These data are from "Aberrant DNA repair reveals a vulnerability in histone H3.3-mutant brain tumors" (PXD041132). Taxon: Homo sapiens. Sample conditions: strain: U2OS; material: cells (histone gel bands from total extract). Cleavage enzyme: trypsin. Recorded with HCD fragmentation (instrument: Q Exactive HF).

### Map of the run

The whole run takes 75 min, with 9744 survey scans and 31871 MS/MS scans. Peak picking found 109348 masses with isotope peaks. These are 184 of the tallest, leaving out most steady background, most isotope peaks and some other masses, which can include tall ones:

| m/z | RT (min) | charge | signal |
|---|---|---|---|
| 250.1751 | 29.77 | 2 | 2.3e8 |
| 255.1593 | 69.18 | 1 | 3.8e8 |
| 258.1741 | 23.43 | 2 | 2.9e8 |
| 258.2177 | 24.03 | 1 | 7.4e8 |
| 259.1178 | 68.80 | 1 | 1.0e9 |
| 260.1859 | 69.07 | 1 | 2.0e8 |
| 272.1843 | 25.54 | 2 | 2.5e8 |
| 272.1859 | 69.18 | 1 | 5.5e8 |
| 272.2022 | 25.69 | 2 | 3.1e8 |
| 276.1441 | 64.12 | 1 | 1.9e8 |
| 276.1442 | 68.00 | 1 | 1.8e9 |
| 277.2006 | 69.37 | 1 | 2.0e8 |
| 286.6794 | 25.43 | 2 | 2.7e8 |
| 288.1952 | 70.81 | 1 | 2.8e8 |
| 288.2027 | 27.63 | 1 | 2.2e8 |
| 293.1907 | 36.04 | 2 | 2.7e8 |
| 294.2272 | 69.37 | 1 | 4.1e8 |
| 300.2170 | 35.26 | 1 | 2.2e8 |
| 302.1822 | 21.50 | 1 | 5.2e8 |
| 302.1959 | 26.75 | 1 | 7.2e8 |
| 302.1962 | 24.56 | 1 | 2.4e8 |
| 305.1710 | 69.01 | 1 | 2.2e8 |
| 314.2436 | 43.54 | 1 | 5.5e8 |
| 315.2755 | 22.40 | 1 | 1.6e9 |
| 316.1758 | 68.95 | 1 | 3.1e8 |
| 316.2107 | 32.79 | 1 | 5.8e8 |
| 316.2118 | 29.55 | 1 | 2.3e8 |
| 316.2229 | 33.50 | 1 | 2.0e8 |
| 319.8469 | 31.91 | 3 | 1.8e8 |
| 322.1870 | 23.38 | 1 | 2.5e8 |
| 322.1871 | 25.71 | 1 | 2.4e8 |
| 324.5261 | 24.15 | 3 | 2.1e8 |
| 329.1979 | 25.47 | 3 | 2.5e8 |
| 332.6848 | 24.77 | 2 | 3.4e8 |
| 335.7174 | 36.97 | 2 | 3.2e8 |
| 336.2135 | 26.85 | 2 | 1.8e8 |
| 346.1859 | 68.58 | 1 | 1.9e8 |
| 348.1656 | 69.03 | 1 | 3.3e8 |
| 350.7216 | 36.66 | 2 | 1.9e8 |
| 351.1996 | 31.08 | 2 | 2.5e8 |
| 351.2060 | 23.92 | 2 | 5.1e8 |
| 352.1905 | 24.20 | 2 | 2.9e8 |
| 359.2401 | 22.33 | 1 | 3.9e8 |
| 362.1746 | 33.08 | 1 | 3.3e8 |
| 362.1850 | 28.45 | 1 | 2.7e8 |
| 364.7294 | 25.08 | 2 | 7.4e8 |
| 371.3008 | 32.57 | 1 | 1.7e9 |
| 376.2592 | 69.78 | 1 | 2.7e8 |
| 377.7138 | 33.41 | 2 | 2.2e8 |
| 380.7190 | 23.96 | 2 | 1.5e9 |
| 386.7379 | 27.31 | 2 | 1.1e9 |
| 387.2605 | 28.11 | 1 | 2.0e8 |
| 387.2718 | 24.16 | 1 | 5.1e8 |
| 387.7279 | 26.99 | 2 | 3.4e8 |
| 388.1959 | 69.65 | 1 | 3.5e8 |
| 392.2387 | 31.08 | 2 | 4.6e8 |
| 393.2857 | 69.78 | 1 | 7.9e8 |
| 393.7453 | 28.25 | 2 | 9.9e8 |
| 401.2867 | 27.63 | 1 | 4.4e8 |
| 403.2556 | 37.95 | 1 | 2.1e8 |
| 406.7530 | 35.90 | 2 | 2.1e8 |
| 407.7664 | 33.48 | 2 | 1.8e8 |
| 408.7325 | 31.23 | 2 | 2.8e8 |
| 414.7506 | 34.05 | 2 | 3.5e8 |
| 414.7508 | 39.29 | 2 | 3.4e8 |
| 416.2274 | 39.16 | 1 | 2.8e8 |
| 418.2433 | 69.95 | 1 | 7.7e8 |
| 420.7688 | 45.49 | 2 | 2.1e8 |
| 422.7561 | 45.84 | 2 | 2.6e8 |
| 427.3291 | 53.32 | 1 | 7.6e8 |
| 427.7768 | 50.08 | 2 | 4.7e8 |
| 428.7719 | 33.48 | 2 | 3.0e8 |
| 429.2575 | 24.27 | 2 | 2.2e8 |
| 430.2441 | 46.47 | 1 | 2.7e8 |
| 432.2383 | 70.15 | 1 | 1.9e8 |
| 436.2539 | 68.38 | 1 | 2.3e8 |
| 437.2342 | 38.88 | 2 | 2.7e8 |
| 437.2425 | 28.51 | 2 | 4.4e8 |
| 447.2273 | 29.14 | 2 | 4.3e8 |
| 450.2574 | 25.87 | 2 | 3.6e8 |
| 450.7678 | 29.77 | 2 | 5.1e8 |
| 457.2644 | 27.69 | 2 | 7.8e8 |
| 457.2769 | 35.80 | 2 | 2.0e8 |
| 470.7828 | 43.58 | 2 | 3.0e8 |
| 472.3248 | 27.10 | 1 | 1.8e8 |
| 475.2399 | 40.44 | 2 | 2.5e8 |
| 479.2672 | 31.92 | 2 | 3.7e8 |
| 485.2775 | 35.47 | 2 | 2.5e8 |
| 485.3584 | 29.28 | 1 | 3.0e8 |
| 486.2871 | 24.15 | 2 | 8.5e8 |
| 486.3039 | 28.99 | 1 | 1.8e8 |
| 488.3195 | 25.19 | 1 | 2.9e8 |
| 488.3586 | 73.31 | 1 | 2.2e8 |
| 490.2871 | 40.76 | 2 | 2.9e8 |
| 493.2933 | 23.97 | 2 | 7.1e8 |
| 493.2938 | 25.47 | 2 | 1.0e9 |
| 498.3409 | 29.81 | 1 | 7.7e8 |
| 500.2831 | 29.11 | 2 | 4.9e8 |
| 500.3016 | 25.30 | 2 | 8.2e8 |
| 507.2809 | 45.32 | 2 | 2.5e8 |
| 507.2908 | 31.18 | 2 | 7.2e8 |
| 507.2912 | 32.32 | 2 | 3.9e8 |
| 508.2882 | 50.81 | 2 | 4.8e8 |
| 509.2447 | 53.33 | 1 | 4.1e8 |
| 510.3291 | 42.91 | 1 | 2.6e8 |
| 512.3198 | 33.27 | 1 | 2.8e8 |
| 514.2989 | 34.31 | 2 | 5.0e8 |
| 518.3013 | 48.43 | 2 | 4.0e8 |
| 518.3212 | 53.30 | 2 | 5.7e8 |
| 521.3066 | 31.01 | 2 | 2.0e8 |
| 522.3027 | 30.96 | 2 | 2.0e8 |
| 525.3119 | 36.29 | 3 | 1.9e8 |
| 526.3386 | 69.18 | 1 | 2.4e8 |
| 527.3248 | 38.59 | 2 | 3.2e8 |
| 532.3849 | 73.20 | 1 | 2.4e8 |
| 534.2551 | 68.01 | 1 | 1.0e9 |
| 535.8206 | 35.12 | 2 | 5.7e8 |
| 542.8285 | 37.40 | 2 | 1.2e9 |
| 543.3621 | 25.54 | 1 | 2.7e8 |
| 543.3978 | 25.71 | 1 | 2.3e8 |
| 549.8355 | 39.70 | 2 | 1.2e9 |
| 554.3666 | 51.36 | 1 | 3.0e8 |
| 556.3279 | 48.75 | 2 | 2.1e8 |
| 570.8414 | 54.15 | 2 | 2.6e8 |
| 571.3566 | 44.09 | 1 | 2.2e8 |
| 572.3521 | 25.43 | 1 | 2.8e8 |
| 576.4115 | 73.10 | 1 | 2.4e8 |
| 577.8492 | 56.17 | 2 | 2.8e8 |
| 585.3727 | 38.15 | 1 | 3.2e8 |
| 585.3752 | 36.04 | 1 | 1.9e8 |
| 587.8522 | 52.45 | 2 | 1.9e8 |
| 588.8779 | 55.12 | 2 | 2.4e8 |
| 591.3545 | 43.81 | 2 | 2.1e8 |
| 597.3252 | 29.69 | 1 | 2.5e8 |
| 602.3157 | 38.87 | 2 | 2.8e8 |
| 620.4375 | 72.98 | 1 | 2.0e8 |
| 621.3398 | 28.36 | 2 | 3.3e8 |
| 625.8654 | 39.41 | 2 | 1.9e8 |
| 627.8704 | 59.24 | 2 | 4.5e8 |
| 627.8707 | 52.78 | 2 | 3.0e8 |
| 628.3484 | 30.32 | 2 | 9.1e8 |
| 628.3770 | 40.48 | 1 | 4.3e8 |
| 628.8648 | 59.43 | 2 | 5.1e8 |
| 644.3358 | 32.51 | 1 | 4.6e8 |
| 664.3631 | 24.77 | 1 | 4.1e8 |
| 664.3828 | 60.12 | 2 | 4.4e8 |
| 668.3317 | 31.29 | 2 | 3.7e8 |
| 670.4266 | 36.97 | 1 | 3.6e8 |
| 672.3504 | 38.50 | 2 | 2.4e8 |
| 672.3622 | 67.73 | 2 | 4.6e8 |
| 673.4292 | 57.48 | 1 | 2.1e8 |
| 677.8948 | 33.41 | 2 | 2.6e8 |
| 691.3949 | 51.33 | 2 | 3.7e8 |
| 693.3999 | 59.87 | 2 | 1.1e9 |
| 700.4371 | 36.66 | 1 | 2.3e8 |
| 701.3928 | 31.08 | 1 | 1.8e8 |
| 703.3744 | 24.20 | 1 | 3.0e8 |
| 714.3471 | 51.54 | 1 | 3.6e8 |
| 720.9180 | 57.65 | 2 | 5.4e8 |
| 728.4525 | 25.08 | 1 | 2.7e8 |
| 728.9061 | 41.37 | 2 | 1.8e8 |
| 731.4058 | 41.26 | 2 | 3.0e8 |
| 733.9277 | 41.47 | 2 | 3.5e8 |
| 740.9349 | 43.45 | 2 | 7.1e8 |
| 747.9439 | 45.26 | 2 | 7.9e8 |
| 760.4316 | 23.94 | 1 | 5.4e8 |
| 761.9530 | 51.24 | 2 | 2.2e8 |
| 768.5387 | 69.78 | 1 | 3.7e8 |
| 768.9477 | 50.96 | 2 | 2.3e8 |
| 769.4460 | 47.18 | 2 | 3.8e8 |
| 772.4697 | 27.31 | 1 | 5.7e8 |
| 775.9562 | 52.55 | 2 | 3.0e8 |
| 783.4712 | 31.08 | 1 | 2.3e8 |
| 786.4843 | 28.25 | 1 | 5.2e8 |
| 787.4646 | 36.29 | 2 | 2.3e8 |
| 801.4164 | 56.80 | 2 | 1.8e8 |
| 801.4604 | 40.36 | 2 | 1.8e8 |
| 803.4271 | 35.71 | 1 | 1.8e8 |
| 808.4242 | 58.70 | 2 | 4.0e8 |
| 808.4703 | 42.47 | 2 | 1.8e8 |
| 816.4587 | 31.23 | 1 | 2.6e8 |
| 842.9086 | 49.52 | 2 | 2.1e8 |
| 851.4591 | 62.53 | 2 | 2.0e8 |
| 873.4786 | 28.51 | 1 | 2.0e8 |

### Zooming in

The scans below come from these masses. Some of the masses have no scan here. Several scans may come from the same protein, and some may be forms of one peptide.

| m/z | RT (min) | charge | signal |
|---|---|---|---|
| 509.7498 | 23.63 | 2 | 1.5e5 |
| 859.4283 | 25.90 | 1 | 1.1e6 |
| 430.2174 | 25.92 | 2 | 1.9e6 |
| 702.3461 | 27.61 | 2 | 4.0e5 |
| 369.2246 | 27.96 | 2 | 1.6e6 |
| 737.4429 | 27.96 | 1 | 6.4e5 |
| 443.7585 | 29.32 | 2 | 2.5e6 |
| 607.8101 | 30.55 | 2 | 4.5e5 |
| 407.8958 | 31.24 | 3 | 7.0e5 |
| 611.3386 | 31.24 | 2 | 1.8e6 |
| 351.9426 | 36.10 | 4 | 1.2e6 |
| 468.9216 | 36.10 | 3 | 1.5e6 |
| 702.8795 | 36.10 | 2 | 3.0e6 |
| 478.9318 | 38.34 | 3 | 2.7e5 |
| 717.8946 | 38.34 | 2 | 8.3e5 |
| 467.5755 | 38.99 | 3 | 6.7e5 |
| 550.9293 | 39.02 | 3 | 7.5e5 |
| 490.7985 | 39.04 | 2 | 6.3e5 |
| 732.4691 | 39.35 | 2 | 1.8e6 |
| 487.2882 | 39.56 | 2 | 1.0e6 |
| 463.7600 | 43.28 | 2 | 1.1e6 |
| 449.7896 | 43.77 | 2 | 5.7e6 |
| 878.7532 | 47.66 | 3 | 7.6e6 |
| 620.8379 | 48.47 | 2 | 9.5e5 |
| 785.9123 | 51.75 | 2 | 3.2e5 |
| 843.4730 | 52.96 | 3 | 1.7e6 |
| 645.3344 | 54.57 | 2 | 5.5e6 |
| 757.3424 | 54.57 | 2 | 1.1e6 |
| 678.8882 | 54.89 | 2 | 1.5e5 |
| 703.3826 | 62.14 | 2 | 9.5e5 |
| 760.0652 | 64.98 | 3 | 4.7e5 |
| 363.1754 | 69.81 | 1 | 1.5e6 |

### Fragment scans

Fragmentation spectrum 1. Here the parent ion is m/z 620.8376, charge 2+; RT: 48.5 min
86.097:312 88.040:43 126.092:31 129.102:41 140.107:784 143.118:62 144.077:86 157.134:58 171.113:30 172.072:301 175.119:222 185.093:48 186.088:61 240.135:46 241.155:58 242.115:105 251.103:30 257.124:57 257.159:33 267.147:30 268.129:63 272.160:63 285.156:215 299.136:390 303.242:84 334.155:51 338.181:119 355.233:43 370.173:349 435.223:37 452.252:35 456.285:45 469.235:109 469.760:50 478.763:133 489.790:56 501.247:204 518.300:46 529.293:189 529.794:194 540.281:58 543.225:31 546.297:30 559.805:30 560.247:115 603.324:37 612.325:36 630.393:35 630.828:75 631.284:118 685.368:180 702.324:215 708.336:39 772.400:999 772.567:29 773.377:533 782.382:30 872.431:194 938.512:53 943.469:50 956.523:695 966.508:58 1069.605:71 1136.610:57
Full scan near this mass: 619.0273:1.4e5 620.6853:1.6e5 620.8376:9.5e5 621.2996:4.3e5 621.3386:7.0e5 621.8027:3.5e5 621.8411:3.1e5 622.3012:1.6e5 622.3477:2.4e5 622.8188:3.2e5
First choice: NGLK(prop)SK(prop)YYR
Match confidence: 90%
Protein: Retinoic acid-induced protein 3 (GPRC5A, Q8NFJ5)
Identified fragments:
772.400 → y5
956.523 → y6
86.097 → imm(L/I)
172.072 → b2
175.119 → y1
285.156 → b3
501.247 → y3
685.368 → y4
478.763 → y6 2+
338.181 → y2
144.077 → a2
1069.605 → y7
272.160 → int K(prop)S
268.129 → b3-NH3
143.118 → int GL-CO
938.512 → y6-H2O
469.760 → y6-H2O 2+
456.285 → int K(prop)SK(prop)
355.233 → int GLK(prop)
435.223 → int SK(prop)Y
612.325 → precursor-NH3 2+
452.252 → b7 2+
257.159 → a3
171.113 → int GL
267.147 → b3-H2O

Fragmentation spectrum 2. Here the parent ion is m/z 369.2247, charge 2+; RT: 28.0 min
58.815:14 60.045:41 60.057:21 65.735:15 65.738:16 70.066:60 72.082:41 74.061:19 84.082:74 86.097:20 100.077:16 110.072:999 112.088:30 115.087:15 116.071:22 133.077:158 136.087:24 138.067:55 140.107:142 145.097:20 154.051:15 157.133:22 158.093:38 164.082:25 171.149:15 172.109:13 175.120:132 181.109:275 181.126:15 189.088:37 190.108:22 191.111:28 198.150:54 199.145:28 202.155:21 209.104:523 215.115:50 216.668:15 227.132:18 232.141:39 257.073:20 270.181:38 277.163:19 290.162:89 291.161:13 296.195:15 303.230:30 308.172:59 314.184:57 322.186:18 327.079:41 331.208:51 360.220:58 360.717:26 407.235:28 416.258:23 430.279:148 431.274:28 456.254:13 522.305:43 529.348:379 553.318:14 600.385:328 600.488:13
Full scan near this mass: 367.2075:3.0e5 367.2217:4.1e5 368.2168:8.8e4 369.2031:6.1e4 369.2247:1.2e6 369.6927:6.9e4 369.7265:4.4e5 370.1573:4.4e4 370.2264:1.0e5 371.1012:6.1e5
First choice: HAVVVGR
Match confidence: 99%
Protein: C-1-tetrahydrofolate synthase, cytoplasmic (MTHFD1, P11586)
Identified fragments:
110.072 → imm(H)
209.104 → b2
529.348 → y5
600.385 → y6
181.109 → a2
430.279 → y4
175.120 → y1
290.162 → b3-H2O
308.172 → b3
360.220 → precursor-H2O 2+
314.184 → y3-NH3
331.208 → y3
215.115 → y2-NH3
72.082 → imm(V)
232.141 → y2
270.181 → int AVV
158.093 → y1-NH3
112.088 → imm(R-NH3)
199.145 → int VV
360.717 → precursor-NH3 2+
171.149 → int VV-CO

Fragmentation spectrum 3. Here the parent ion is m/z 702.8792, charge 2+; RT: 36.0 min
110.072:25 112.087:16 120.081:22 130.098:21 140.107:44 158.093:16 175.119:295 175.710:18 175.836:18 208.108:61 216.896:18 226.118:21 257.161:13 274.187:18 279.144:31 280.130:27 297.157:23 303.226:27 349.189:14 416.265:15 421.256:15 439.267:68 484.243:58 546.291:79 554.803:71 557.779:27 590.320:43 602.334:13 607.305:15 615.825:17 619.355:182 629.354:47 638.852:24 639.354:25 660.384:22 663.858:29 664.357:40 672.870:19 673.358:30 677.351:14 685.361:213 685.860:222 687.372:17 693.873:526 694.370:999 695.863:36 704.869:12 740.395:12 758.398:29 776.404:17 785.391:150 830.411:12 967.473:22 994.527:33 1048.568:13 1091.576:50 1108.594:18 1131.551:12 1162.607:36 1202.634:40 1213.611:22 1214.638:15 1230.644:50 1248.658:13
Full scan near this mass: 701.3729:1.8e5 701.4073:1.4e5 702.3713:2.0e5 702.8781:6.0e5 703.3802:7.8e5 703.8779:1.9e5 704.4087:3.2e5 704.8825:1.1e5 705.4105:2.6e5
First choice: QPAPPREAHFVR
Match confidence: 99%
Protein: Large ribosomal subunit protein eL21 (RPL21, P46778)
Identified fragments:
694.370 → precursor-NH3 2+
693.873 → precursor-H2O 2+
175.119 → y1
546.291 → y9-NH3 2+
554.803 → y9 2+
208.108 → b2-H2O
484.243 → b9-NH3 2+
1091.576 → y9-NH3
1230.644 → b11
629.354 → y5
590.320 → y10 2+
1162.607 → y10-NH3
994.527 → y8-NH3
279.144 → b3-H2O
758.398 → y6
280.130 → b3-NH3
557.779 → b10-NH3 2+
639.354 → y11 2+ M+1
110.072 → imm(H)
638.852 → y11 2+
297.157 → b3
967.473 → b9-NH3
120.081 → imm(F)
1213.611 → b11-NH3
226.118 → b2
1108.594 → y9
274.187 → y2
615.825 → b11 2+
776.404 → b7
158.093 → y1-NH3
112.087 → imm(R-NH3)
421.256 → y3
607.305 → b11-NH3 2+
257.161 → y2-NH3
1131.551 → b10
830.411 → b8-NH3
740.395 → y6-H2O

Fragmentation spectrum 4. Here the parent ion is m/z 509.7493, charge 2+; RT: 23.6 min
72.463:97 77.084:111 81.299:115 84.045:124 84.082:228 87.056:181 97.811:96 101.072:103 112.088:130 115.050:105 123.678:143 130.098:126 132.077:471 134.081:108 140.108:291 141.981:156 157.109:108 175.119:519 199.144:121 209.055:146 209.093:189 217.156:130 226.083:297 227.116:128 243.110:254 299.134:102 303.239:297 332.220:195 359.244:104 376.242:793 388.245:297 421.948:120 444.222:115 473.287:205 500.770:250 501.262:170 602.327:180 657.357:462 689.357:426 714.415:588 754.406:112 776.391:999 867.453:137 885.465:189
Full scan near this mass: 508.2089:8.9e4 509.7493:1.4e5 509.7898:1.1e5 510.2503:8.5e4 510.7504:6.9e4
First choice: NQSSENK(prop)R
Match confidence: 90%
Protein: Phosphatidylserine lipase ABHD16A (ABHD16A, O95870)
Identified fragments:
776.391 → y6
175.119 → y1
689.357 → y5
226.083 → b2-NH3
243.110 → b2
473.287 → y3
87.056 → a1
602.327 → y4
112.088 → imm(R-NH3)
84.045 → imm(E-H2O)
444.222 → y7-NH3 2+
157.109 → y1-H2O
359.244 → y2
101.072 → imm(Q)

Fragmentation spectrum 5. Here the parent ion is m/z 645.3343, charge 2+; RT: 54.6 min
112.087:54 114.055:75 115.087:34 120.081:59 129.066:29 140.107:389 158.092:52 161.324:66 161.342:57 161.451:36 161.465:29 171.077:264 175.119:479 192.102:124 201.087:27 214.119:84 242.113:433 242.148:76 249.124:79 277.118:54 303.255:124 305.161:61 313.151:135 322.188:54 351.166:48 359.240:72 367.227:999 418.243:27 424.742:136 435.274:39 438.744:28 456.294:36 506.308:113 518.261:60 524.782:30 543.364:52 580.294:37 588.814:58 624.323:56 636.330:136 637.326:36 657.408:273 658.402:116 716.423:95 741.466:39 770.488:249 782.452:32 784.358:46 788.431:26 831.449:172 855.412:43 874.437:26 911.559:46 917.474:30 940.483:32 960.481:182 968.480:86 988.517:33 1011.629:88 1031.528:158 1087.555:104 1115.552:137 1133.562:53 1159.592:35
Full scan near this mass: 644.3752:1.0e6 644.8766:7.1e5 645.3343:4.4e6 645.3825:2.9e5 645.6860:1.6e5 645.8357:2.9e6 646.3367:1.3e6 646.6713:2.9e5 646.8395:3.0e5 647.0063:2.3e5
First choice: (ac)-AGAAEDARALFR
Match confidence: 99%
Protein: Pre-rRNA-processing protein TSR2 homolog (TSR2, Q969E8)
Identified fragments:
367.227 → y6 2+
175.119 → y1
242.113 → b3
171.077 → b2
960.481 → y8-NH3
831.449 → y7-NH3
1031.528 → y9-NH3
1115.552 → b11
424.742 → y7 2+
636.330 → precursor-H2O 2+
313.151 → b4
506.308 → y4
1087.555 → a11
716.423 → y6-NH3
968.480 → b10
214.119 → a3
114.055 → b1
305.161 → y2-NH3
120.081 → imm(F)
588.814 → y11 2+
112.087 → imm(R-NH3)
322.188 → y2
158.092 → y1-NH3
784.358 → b8
435.274 → y3
580.294 → y11-NH3 2+
1159.592 → y11-NH3
940.483 → a10
524.782 → y9 2+
129.066 → int GA
201.087 → int AE
418.243 → y3-NH3

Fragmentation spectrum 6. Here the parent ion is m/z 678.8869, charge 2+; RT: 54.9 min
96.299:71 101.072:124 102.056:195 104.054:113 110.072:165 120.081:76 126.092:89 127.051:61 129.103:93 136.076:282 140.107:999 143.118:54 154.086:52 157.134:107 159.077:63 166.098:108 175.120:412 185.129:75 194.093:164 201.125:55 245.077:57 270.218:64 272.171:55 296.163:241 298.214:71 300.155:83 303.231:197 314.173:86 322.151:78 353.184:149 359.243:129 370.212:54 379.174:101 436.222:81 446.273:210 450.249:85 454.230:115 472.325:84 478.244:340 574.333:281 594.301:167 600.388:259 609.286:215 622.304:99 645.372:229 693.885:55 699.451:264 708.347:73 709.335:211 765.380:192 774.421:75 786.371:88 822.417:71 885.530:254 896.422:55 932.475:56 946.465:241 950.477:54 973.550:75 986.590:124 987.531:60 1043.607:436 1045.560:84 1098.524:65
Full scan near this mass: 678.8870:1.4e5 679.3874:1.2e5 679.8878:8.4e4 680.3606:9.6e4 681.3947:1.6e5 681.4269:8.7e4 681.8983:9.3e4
First choice: EK(prop)GTWVQLK(prop)R
Match confidence: 90%
Protein: Large ribosomal subunit protein eL21 (RPL21, P46778)
Identified fragments:
1043.607 → y8
175.120 → y1
699.451 → y5
600.388 → y4
885.530 → y6
296.163 → b2-H2O
102.056 → a1
353.184 → b3-H2O
359.243 → y2
986.590 → y7
101.072 → imm(Q)
454.230 → b4-H2O
314.173 → b2
472.325 → y3

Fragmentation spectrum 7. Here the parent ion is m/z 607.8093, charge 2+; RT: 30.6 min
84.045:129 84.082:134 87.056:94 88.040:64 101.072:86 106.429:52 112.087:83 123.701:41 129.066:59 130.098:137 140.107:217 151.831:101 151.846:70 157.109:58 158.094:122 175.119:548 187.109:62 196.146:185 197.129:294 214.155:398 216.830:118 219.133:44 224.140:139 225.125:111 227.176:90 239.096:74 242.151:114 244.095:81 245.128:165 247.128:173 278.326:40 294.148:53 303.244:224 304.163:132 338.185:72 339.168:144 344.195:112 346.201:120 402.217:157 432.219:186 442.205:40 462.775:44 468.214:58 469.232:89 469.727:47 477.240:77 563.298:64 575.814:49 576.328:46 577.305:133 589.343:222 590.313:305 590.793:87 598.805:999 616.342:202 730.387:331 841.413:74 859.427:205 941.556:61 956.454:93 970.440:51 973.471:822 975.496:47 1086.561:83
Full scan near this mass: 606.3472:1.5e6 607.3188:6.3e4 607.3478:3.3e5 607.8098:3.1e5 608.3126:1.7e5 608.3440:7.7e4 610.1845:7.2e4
First choice: QLNENK(prop)QER
Match confidence: 90%
Protein: Splicing factor U2AF 65 kDa subunit (U2AF2, P26368)
Identified fragments:
598.805 → precursor-H2O 2+
973.471 → y7
175.119 → y1
214.155 → a2
730.387 → y5
859.427 → y6
616.342 → y4
432.219 → y3
339.168 → b3-NH3
224.140 → b2-H2O
304.163 → y2
84.045 → imm(E-H2O)
158.094 → y1-NH3
242.151 → b2
225.125 → b2-NH3
87.056 → imm(N)
956.454 → y7-NH3
101.072 → a1
112.087 → imm(R-NH3)
1086.561 → y8
244.095 → int NE
841.413 → y6-H2O
338.185 → b3-H2O
157.109 → y1-H2O
468.214 → b4-NH3

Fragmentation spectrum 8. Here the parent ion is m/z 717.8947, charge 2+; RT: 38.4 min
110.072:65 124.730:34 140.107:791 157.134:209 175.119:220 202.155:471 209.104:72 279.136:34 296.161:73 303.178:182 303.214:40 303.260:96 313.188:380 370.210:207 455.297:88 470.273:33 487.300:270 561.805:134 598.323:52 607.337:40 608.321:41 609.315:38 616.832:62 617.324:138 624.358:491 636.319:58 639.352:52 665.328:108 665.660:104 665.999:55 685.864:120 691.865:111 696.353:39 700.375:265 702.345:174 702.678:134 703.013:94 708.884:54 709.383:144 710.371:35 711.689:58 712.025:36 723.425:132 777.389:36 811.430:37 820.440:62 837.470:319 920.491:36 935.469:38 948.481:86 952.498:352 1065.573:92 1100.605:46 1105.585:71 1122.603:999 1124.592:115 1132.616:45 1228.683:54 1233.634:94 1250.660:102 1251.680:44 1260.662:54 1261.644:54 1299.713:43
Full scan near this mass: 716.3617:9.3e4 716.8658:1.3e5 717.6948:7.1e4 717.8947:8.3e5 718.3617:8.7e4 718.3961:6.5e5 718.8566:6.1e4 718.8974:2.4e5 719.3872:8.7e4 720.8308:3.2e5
First choice: K(prop)QGLDNVHK(prop)QR
Match confidence: 85%
Could also be: (prop)-KQGLDNVHK(prop)QR - 5%
The doubt is over which residue is modified.
Protein: Kinesin light chain 1 (KLC1, Q07866)
Identified fragments for the leading candidate:
1122.603 → y9
624.358 → y4
313.188 → b2
952.498 → y7
837.470 → y6
487.300 → y3
175.119 → y1
157.134 → a1
370.210 → b3
303.178 → y2
709.383 → precursor-NH3 2+
617.324 → y10-NH3 2+
561.805 → y9 2+
723.425 → y5
1250.660 → y10
1233.634 → y10-NH3
1065.573 → y8
296.161 → b2-NH3
1105.585 → y9-NH3
110.072 → imm(H)
820.440 → y6-NH3
616.832 → y10-H2O 2+
708.884 → precursor-H2O 2+
1260.662 → b10
598.323 → b5
1132.616 → b9
607.337 → y4-NH3
935.469 → y7-NH3
811.430 → b7
470.273 → y3-NH3

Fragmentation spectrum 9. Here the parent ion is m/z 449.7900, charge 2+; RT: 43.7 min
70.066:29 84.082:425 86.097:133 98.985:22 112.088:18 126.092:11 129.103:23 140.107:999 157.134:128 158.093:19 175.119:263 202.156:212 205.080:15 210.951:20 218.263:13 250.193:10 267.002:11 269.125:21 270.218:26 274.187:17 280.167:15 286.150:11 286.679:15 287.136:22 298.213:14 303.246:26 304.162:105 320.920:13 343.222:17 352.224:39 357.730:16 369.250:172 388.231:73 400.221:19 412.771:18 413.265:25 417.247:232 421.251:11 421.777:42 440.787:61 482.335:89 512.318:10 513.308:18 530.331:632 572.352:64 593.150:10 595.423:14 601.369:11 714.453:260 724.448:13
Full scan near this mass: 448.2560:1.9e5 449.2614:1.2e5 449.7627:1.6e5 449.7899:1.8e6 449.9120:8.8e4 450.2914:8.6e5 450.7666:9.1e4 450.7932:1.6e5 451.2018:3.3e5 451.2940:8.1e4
First choice: IK(prop)ALLER
Match confidence: 75%
Could also be: K(prop)IALLER - 10%
These differ by one swap of neighbours.
Protein: Heterogeneous nuclear ribonucleoprotein R (HNRNPR, O43390) (or a close relative), if the peptide is right
Identified fragments for the leading candidate:
530.331 → y4
175.119 → y1
417.247 → y3
369.250 → b3
86.097 → imm(L/I)
304.162 → y2
482.335 → b4
440.787 → precursor-H2O 2+
352.224 → b3-NH3
270.218 → a2
287.136 → y2-NH3
400.221 → y3-NH3
158.093 → y1-NH3
112.088 → imm(R-NH3)
513.308 → y4-NH3
298.213 → b2
595.423 → b5
286.150 → y2-H2O
601.369 → y5
512.318 → y4-H2O

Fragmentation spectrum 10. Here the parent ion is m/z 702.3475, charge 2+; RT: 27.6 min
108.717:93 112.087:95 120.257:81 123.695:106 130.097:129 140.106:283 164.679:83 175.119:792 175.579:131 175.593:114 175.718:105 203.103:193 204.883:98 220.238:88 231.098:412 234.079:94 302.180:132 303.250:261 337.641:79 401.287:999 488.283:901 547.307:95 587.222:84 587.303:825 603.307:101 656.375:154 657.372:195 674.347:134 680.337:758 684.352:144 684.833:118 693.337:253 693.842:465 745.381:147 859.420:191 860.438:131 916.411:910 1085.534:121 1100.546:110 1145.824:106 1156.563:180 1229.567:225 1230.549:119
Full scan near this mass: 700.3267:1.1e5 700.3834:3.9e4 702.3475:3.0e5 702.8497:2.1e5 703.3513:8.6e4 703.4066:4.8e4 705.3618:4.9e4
First choice: TEASRNAADK(prop)ER
Match confidence: 90%
Protein: Golgi phosphoprotein 3 (GOLPH3, Q9H4A6)
Identified fragments:
916.411 → b9
488.283 → y3
587.303 → y10 2+
175.119 → y1
693.842 → precursor-NH3 2+
231.098 → b2
693.337 → precursor-H2O 2+
1229.567 → b11
203.103 → a2
859.420 → y7
1156.563 → y10-NH3
745.381 → y6
674.347 → y5
1085.534 → y9-NH3
1100.546 → b10
603.307 → y4
112.087 → imm(R-NH3)

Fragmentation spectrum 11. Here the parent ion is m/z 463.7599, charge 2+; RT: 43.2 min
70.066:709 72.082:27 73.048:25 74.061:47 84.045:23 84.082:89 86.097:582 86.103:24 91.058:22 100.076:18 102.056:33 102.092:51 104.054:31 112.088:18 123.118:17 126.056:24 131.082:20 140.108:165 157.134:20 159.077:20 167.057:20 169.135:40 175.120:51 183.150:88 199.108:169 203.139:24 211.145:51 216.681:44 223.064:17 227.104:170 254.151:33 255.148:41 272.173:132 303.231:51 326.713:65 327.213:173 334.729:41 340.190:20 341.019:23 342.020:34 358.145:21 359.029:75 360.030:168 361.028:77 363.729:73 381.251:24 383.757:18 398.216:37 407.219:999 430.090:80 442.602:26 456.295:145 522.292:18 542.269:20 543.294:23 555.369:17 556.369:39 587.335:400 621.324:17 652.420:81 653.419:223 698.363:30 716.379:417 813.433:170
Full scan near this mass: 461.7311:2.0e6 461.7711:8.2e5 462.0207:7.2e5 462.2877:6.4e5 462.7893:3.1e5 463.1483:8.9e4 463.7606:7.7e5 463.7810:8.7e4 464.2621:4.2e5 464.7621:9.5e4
First choice: LPEMK(prop)PR
Match confidence: 90%
Protein: Protein AAR2 homolog (AAR2, Q9Y312)
Identified fragments:
407.219 → y6 2+
70.066 → imm(P)
86.097 → imm(L/I)
716.379 → y5
587.335 → y4
227.104 → int PE
813.433 → y6
199.108 → int PE-CO
456.295 → y3
272.173 → y2
183.150 → a2
175.120 → y1
211.145 → b2
255.148 → y2-NH3
398.216 → y6-H2O 2+
102.056 → imm(E)
104.054 → imm(M)
698.363 → y5-H2O
84.045 → imm(E-H2O)
358.145 → int PEM
542.269 → int PEMK(prop)
340.190 → b3
112.088 → imm(R-NH3)

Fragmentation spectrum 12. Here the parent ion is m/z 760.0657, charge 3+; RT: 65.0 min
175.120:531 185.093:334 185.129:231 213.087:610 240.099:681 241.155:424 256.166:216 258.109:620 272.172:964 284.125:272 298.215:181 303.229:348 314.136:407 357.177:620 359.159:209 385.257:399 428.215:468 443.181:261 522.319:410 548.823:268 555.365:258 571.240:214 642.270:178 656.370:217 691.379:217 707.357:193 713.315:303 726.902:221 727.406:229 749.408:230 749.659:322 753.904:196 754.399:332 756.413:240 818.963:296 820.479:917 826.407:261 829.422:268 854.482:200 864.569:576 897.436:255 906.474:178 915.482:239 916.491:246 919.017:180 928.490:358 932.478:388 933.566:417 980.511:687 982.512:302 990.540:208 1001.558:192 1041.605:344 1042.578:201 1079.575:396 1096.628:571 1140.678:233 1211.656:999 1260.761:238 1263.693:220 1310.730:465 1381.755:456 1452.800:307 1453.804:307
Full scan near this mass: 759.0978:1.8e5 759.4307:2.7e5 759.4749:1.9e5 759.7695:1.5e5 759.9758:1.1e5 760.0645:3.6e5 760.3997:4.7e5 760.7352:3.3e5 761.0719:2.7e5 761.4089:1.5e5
First choice: PDTEQAALAAVDYINK(prop)HLPR
Match confidence: 90%
Protein: Alpha-2-HS-glycoprotein (AHSG, P12763, Bos taurus), a common contaminant
Identified fragments:
1211.656 → y9
272.172 → y2
820.479 → y6
240.099 → int EQ-H2O
258.109 → int EQ
357.177 → int AAVD
213.087 → b2
1096.628 → y8
175.120 → y1
1310.730 → y10
1381.755 → y11
933.566 → y7
522.319 → y4
314.136 → b3
385.257 → y3
185.093 → a2
754.399 → precursor-NH3 3+
1453.804 → y12 M+1
1452.800 → y12
713.315 → b7
818.963 → y14 2+
548.823 → y8 2+
826.407 → b8
443.181 → b4
897.436 → b9
185.129 → int AL
727.406 → y12 2+ M+1
726.902 → y12 2+
691.379 → y11 2+
256.166 → int AAL
571.240 → b5
359.159 → int TEQ
854.482 → y15 2+
642.270 → b6

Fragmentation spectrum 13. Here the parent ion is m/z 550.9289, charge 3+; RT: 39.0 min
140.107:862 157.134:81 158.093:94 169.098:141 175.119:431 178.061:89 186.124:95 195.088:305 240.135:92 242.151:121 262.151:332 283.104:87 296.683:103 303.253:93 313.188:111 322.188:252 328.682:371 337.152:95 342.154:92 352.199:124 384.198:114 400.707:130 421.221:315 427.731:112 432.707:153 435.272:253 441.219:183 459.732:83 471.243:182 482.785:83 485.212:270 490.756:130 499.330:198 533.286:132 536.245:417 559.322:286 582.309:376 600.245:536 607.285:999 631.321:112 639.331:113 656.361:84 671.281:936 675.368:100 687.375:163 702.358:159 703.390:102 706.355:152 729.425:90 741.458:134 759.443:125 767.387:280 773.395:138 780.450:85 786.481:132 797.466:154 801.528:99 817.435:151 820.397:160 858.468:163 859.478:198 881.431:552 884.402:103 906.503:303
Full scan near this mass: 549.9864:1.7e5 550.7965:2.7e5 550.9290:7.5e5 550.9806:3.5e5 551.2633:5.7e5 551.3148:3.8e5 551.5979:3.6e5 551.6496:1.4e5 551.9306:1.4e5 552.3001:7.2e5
First choice: K(lac)HIMGQNVADYM(ox)R
Match confidence: 75%
Protein: Large ribosomal subunit protein uL18 (RPL5, P46777), if the peptide is right
Identified fragments:
607.285 → y5-CH4SO
671.281 → y5
881.431 → b7
600.245 → y4
175.119 → y1
536.245 → y4-CH4SO
582.309 → b4
421.221 → y3-CH4SO
767.387 → b6
485.212 → y3
441.219 → b7 2+
820.397 → y7-CH4SO
432.707 → b7-NH3 2+
706.355 → y6-CH4SO
490.756 → b8 2+
384.198 → b6 2+
639.331 → b5
884.402 → y7
158.093 → y1-NH3

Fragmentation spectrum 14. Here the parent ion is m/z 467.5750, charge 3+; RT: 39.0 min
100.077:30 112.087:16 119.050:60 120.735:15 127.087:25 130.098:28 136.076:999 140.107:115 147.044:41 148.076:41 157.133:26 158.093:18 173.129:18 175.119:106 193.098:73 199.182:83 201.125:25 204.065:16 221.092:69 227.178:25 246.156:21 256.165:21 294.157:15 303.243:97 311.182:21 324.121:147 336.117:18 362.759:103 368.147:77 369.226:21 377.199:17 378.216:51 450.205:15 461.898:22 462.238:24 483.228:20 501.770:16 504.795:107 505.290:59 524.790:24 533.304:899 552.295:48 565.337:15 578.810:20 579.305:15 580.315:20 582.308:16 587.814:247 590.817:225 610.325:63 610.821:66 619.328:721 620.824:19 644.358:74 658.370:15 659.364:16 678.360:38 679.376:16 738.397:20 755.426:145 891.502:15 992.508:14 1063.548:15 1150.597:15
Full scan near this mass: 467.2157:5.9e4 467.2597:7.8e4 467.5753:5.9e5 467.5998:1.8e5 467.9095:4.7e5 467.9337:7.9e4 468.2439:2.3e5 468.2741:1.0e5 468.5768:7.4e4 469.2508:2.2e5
First choice: YGDGPRPPK(prop)MAR
Match confidence: 60%
Protein: ATP-dependent RNA helicase A (DHX9, Q08211), if the peptide is right
Identified fragments:
136.076 → imm(Y)
533.304 → y9 2+
619.328 → y11 2+
590.817 → y10 2+
755.426 → y6
504.795 → y8 2+
175.119 → y1
193.098 → a2
221.092 → b2
610.821 → y11-NH3 2+
610.325 → y11-H2O 2+
378.216 → y6 2+
524.790 → y9-NH3 2+
461.898 → precursor-NH3 3+
311.182 → int GPR
246.156 → y2
738.397 → y6-NH3
158.093 → y1-NH3
336.117 → b3
377.199 → y3
582.308 → y10-NH3 2+
112.087 → imm(R-NH3)
658.370 → y5

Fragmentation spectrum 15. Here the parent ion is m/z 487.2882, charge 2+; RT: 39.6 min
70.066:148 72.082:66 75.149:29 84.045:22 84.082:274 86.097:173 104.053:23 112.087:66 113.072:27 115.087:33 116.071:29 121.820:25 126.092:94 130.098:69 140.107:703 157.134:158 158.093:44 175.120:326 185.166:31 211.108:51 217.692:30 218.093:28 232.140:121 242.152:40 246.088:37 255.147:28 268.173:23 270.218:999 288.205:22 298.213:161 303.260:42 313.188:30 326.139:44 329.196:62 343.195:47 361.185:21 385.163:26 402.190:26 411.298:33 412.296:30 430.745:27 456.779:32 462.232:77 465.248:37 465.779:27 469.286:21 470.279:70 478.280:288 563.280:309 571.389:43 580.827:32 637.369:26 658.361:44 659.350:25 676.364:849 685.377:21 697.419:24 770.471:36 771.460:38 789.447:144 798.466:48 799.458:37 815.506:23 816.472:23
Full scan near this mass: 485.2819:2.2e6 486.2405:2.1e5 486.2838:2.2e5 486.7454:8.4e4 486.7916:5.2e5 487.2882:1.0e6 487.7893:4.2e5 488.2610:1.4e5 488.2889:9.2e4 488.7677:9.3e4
First choice: K(prop)ILTTEGR
Match confidence: 85%
Protein: ATP-dependent RNA helicase A (DHX9, Q08211)
Identified fragments:
270.218 → a2
676.364 → y6
175.120 → y1
563.280 → y5
478.280 → precursor-H2O 2+
86.097 → imm(L/I)
298.213 → b2
157.134 → a1
789.447 → y7
232.140 → y2
462.232 → y4
112.087 → imm(R-NH3)
158.093 → y1-NH3
771.460 → a7
799.458 → b7
411.298 → b3
84.045 → imm(E-H2O)
361.185 → y3

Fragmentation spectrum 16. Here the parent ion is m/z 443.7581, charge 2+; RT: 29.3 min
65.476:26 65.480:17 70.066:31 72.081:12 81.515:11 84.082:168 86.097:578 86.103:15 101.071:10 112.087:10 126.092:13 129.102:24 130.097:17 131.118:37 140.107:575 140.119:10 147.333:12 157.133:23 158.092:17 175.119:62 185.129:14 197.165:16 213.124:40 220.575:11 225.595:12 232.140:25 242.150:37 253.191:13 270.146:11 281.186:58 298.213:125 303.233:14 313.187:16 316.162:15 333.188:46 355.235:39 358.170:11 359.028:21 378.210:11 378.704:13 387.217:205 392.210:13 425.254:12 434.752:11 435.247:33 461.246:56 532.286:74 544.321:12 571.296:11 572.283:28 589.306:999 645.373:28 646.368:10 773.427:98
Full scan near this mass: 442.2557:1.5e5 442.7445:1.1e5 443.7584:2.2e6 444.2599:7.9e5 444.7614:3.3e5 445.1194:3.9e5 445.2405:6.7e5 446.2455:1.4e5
First choice: LK(prop)GAQTGR
Match confidence: 90%
Protein: V-type proton ATPase subunit D (ATP6V1D, Q9Y5K8)
Identified fragments:
589.306 → y6
86.097 → imm(L/I)
387.217 → y7 2+
298.213 → b2
773.427 → y7
532.286 → y5
175.119 → y1
281.186 → b2-NH3
461.246 → y4
333.188 → y3
355.235 → b3
242.150 → int K(prop)G
435.247 → precursor-NH3 2+
572.283 → y6-NH3
232.140 → y2
158.092 → y1-NH3
313.187 → int K(prop)GA
316.162 → y3-NH3
378.704 → y7-NH3 2+
434.752 → precursor-H2O 2+
358.170 → int GAQT
571.296 → y6-H2O
378.210 → y7-H2O 2+
101.071 → imm(Q)
112.087 → imm(R-NH3)

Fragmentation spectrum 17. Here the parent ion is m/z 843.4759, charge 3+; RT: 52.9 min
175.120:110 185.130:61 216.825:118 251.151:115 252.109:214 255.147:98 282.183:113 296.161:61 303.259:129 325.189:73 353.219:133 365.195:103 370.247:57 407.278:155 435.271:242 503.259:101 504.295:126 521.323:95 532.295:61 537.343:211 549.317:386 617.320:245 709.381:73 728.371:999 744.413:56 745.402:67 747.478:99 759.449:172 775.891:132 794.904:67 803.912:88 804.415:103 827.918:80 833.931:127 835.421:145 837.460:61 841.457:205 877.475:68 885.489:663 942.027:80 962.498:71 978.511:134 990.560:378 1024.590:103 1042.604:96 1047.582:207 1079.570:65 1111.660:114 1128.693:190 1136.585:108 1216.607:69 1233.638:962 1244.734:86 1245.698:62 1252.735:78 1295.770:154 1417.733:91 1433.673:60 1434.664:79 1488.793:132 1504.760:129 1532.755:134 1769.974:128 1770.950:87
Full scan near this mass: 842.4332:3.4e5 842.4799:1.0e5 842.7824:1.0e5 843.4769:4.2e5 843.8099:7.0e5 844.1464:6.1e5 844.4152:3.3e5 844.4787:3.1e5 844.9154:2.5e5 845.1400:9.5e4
First choice: LALHNPLPK(prop)AK(prop)PGTHLPQGPSSR
Match confidence: 90%
Protein: TERF1-interacting nuclear factor 2 (TINF2, Q9BSI4)
Identified fragments:
728.371 → y7
1233.638 → y12
885.489 → y16 2+
549.317 → b5
990.560 → y18 2+
617.320 → y12 2+
435.271 → b4
252.109 → int HN
537.343 → int PK(prop)AK(prop)
1047.582 → y19 2+
841.457 → y8
759.449 → b7
407.278 → a4
1295.770 → b11
978.511 → y9
353.219 → int PK(prop)A
1488.793 → y14
1769.974 → y16
251.151 → int LH
1111.660 → b10
282.183 → int PK(prop)
175.120 → y1
1136.585 → y11
365.195 → int LHN
503.259 → y5
747.478 → int PLPK(prop)AK(prop)
521.323 → a5
942.027 → y17 2+
709.381 → y13 2+
325.189 → int NPL
1216.607 → y12-NH3
1079.570 → y10
532.295 → b5-NH3
837.460 → precursor-H2O 3+
185.130 → b2
744.413 → y20 3+

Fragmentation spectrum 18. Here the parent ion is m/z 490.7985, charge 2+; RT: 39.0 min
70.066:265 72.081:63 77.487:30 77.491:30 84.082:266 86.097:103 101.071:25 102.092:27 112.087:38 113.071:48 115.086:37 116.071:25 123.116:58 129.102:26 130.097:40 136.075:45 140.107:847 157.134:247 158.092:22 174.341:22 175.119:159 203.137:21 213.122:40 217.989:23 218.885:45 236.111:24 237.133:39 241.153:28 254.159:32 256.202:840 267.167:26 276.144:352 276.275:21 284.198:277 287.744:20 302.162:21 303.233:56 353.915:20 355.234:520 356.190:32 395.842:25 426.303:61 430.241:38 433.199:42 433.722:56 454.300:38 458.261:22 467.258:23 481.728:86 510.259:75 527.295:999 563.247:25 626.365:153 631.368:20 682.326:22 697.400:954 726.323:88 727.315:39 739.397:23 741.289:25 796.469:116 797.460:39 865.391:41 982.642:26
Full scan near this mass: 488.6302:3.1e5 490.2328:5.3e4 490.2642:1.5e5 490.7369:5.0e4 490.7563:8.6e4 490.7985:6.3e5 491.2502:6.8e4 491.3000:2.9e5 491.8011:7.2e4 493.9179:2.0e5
First choice: K(prop)VAVPGPTR
Match confidence: 90%
Protein: Proline/serine-rich coiled-coil protein 1 (PSRC1, Q6PGN9)
Identified fragments:
527.295 → y5
697.400 → y7
256.202 → a2
355.234 → b3
284.198 → b2
70.066 → imm(P)
157.134 → a1
175.119 → y1
626.365 → y6
796.469 → y8
72.081 → imm(V)
112.087 → imm(R-NH3)
454.300 → b4
430.241 → y4
356.190 → y3-NH3
267.167 → b2-NH3
158.092 → y1-NH3

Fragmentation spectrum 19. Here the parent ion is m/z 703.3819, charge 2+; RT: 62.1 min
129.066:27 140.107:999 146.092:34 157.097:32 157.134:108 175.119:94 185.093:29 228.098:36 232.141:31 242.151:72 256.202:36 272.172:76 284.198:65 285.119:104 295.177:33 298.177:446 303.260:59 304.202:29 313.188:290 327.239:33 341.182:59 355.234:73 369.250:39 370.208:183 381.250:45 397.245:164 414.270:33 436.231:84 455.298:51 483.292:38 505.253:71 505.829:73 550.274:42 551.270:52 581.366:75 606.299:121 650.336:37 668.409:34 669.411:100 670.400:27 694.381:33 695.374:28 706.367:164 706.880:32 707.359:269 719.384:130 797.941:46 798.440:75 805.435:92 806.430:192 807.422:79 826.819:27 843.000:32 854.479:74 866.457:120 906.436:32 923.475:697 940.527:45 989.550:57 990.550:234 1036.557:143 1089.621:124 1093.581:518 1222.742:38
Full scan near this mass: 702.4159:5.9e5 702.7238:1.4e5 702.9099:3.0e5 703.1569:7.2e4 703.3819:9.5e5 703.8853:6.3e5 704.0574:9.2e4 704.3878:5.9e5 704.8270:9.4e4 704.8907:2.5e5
First choice: GAK(prop)GIGFLTSGWR
Match confidence: 90%
Protein: Large ribosomal subunit protein mL41 (MRPL41, Q8IXM3)
Identified fragments:
923.475 → y8
1093.581 → y10
313.188 → b3
370.208 → b4
1036.557 → y9
719.384 → y6
606.299 → y5
866.457 → y7
175.119 → y1
355.234 → int K(prop)GI
505.253 → y4
455.298 → a5
483.292 → b5
295.177 → b3-H2O
694.381 → precursor-H2O 2+
129.066 → b2

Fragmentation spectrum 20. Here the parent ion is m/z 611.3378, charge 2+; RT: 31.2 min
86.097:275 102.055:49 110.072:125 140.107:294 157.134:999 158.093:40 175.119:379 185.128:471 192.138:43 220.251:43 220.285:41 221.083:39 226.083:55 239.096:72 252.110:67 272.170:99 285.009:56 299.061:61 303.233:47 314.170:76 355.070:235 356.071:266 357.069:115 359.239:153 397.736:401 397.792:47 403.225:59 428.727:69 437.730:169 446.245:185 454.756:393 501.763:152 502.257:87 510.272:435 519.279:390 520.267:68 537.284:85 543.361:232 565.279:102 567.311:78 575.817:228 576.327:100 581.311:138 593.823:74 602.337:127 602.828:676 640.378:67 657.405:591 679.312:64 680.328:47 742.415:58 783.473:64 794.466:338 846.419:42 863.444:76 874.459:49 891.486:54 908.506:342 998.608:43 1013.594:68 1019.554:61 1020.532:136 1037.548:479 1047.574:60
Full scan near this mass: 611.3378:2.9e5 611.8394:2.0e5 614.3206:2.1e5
First choice: AIENHNK(prop)K(prop)R
Match confidence: 90%
Protein: E3 SUMO-protein ligase NSE2 (NSMCE2, Q96MF7)
Identified fragments:
157.134 → a2
602.828 → precursor-NH3 2+
657.405 → y4
1037.548 → y7
185.128 → b2
510.272 → y7-H2O 2+
397.736 → y5 2+
454.756 → y6 2+
519.279 → y7 2+
175.119 → y1
908.506 → y6
794.466 → y5
86.097 → imm(L/I)
543.361 → y3
575.817 → y8 2+
446.245 → y6-NH3 2+
359.239 → y2
1020.532 → y7-NH3
602.337 → precursor-H2O 2+
110.072 → imm(H)
565.279 → b5
567.311 → y8-NH3 2+
314.170 → b3
863.444 → b7
252.110 → int NH
640.378 → y4-NH3
679.312 → b6
1019.554 → y7-H2O
1047.574 → b8
891.486 → y6-NH3
102.055 → imm(E)
846.419 → b7-NH3
158.093 → y1-NH3

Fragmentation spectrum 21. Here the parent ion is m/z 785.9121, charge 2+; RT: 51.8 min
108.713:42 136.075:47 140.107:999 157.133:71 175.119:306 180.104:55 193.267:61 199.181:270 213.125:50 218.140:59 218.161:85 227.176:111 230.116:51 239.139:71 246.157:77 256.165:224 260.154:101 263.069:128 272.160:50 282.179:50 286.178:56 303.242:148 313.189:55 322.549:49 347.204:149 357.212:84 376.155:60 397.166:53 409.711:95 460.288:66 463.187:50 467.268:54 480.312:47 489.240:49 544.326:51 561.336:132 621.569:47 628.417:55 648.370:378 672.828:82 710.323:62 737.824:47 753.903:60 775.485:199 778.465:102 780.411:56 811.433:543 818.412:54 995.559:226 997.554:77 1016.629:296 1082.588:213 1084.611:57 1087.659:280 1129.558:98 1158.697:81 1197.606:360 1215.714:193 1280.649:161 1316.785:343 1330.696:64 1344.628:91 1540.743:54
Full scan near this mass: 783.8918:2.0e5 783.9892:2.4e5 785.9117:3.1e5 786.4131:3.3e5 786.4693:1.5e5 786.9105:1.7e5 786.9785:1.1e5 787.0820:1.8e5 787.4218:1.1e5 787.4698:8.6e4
First choice: LLM(ox)DSK(prop)YSTLTAR
Match confidence: 90%
Protein: LIM and cysteine-rich domains protein 1 (LMCD1, Q9NZU5)
Identified fragments:
811.433 → y7
648.370 → y6
1197.606 → y10
175.119 → y1
199.181 → a2
995.559 → y8
1082.588 → y9
1280.649 → y11-CH4SO
347.204 → y3
561.336 → y5
227.176 → b2
672.828 → y11 2+
246.157 → y2
460.288 → y4
376.155 → int LM(ox)D
286.178 → int LTA
463.187 → int LM(ox)DS
489.240 → b4
136.075 → imm(Y)

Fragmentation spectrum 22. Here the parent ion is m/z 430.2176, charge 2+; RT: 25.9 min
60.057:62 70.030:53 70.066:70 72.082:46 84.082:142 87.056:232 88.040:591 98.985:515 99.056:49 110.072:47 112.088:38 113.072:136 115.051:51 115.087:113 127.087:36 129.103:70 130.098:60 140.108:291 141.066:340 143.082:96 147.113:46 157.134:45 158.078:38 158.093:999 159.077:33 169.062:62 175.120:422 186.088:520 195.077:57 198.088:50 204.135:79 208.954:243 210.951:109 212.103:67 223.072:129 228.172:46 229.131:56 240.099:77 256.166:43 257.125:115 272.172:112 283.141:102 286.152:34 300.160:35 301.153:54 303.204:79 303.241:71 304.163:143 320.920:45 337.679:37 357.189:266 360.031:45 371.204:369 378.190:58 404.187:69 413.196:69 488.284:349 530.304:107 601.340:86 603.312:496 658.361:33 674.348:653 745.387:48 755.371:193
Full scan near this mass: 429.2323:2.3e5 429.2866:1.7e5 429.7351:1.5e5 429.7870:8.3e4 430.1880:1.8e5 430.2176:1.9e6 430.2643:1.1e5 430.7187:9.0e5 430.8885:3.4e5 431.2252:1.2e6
Compared with scan 10, the neutral mass is about 544.26 Da lighter. Recurring here: that scan's y1, y3, y4, y5 and y6.
First choice: NAADK(prop)ER
Match confidence: 90%
Protein: Golgi phosphoprotein 3 (GOLPH3, Q9H4A6)
Identified fragments:
158.093 → a2
674.348 → y5
88.040 → imm(D)
186.088 → b2
603.312 → y4
175.120 → y1
488.284 → y3
87.056 → a1
304.163 → y2
257.125 → b3
115.087 → int AA-CO
143.082 → int AA
240.099 → b3-NH3
169.062 → b2-NH3
229.131 → a3
745.387 → y6
112.088 → imm(R-NH3)
337.679 → y5 2+
286.152 → y2-H2O

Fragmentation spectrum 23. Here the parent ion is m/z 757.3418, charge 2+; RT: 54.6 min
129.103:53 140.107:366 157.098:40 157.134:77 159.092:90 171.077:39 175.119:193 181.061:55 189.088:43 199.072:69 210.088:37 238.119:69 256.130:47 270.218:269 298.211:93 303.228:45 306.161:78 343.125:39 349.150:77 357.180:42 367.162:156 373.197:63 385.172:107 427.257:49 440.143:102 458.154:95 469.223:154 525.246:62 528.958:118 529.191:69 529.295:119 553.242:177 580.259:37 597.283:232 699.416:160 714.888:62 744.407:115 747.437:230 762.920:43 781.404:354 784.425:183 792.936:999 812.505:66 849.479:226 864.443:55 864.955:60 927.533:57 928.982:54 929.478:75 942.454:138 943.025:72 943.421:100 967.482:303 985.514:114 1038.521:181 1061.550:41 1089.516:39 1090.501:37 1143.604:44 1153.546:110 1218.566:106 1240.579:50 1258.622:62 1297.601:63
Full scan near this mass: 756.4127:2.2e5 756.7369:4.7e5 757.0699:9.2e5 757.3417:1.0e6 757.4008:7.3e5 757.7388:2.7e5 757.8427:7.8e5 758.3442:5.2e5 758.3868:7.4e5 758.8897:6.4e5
First choice: ESGSDAWK(prop)QYMR
Match confidence: 90%
Protein: Alpha-aminoadipic semialdehyde dehydrogenase (ALDH7A1, P49419)
Identified fragments:
781.404 → y5
967.482 → y6
597.283 → y4
175.119 → y1
1038.521 → y7
469.223 → y3
1153.546 → y8
458.154 → b5-H2O
159.092 → imm(W)
306.161 → y2
199.072 → b2-H2O
529.191 → b6-H2O
1297.601 → y10
1240.579 → y9
189.088 → a2
343.125 → b4-H2O
580.259 → y4-NH3

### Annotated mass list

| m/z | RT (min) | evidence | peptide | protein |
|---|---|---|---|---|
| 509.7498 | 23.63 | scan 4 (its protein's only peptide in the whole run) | NQSSENK(prop)R | ABHD16A (rests on one peptide) |
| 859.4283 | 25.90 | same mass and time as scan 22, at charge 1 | NAADK(prop)ER | GOLPH3 |
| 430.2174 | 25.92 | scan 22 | NAADK(prop)ER | GOLPH3 |
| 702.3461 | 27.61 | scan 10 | TEASRNAADK(prop)ER | GOLPH3 |
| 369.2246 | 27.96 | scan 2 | HAVVVGR | MTHFD1 |
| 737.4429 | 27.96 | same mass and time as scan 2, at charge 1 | HAVVVGR | MTHFD1 |
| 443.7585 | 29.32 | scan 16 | LK(prop)GAQTGR | ATP6V1D |
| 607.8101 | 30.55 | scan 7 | QLNENK(prop)QER | U2AF2 |
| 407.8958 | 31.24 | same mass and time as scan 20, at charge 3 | AIENHNK(prop)K(prop)R | NSMCE2 |
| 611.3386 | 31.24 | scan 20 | AIENHNK(prop)K(prop)R | NSMCE2 |
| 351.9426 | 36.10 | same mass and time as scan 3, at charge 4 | QPAPPREAHFVR | RPL21 |
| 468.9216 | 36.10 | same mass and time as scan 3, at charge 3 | QPAPPREAHFVR | RPL21 |
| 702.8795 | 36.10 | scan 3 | QPAPPREAHFVR | RPL21 |
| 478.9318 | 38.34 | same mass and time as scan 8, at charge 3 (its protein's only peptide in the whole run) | K(prop)QGLDNVHK(prop)QR (site uncertain) | KLC1 (rests on one peptide) |
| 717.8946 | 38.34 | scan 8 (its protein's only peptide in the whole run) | K(prop)QGLDNVHK(prop)QR (site uncertain) | KLC1 (rests on one peptide) |
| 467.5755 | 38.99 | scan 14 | YGDGPRPPK(prop)MAR (uncertain) | DHX9, if the peptide is right |
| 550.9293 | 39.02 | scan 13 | K(lac)HIMGQNVADYM(ox)R (uncertain) | RPL5, if the peptide is right |
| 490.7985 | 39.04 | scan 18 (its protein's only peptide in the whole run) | K(prop)VAVPGPTR | PSRC1 (rests on one peptide) |
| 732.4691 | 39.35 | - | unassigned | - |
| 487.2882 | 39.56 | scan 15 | K(prop)ILTTEGR | DHX9 |
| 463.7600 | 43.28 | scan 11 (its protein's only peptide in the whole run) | LPEMK(prop)PR | AAR2 (rests on one peptide) |
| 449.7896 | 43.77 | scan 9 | IK(prop)ALLER (uncertain) | HNRNPR (or a close relative), if the peptide is right |
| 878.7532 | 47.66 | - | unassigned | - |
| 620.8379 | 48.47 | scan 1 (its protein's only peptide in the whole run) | NGLK(prop)SK(prop)YYR | GPRC5A (rests on one peptide) |
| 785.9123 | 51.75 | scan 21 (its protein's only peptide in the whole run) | LLM(ox)DSK(prop)YSTLTAR | LMCD1 (rests on one peptide) |
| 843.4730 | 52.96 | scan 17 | LALHNPLPK(prop)AK(prop)PGTHLPQGPSSR | TINF2 |
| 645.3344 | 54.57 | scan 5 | (ac)-AGAAEDARALFR | TSR2 |
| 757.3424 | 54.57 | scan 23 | ESGSDAWK(prop)QYMR | ALDH7A1 |
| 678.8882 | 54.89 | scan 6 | EK(prop)GTWVQLK(prop)R | RPL21 |
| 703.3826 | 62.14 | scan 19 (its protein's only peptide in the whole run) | GAK(prop)GIGFLTSGWR | MRPL41 (rests on one peptide) |
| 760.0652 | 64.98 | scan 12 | PDTEQAALAAVDYINK(prop)HLPR | AHSG of Bos taurus, a contaminant |
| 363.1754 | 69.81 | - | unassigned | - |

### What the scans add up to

- Scans 3 and 6: 2 peptides of Large ribosomal subunit protein eL21 (RPL21, P46778). These scans cover residues 121-142 of its 160 residues.
- Scans 10 and 22: 2 peptides of Golgi phosphoprotein 3 (GOLPH3, Q9H4A6). These scans cover residues 16-27 of its 298 residues.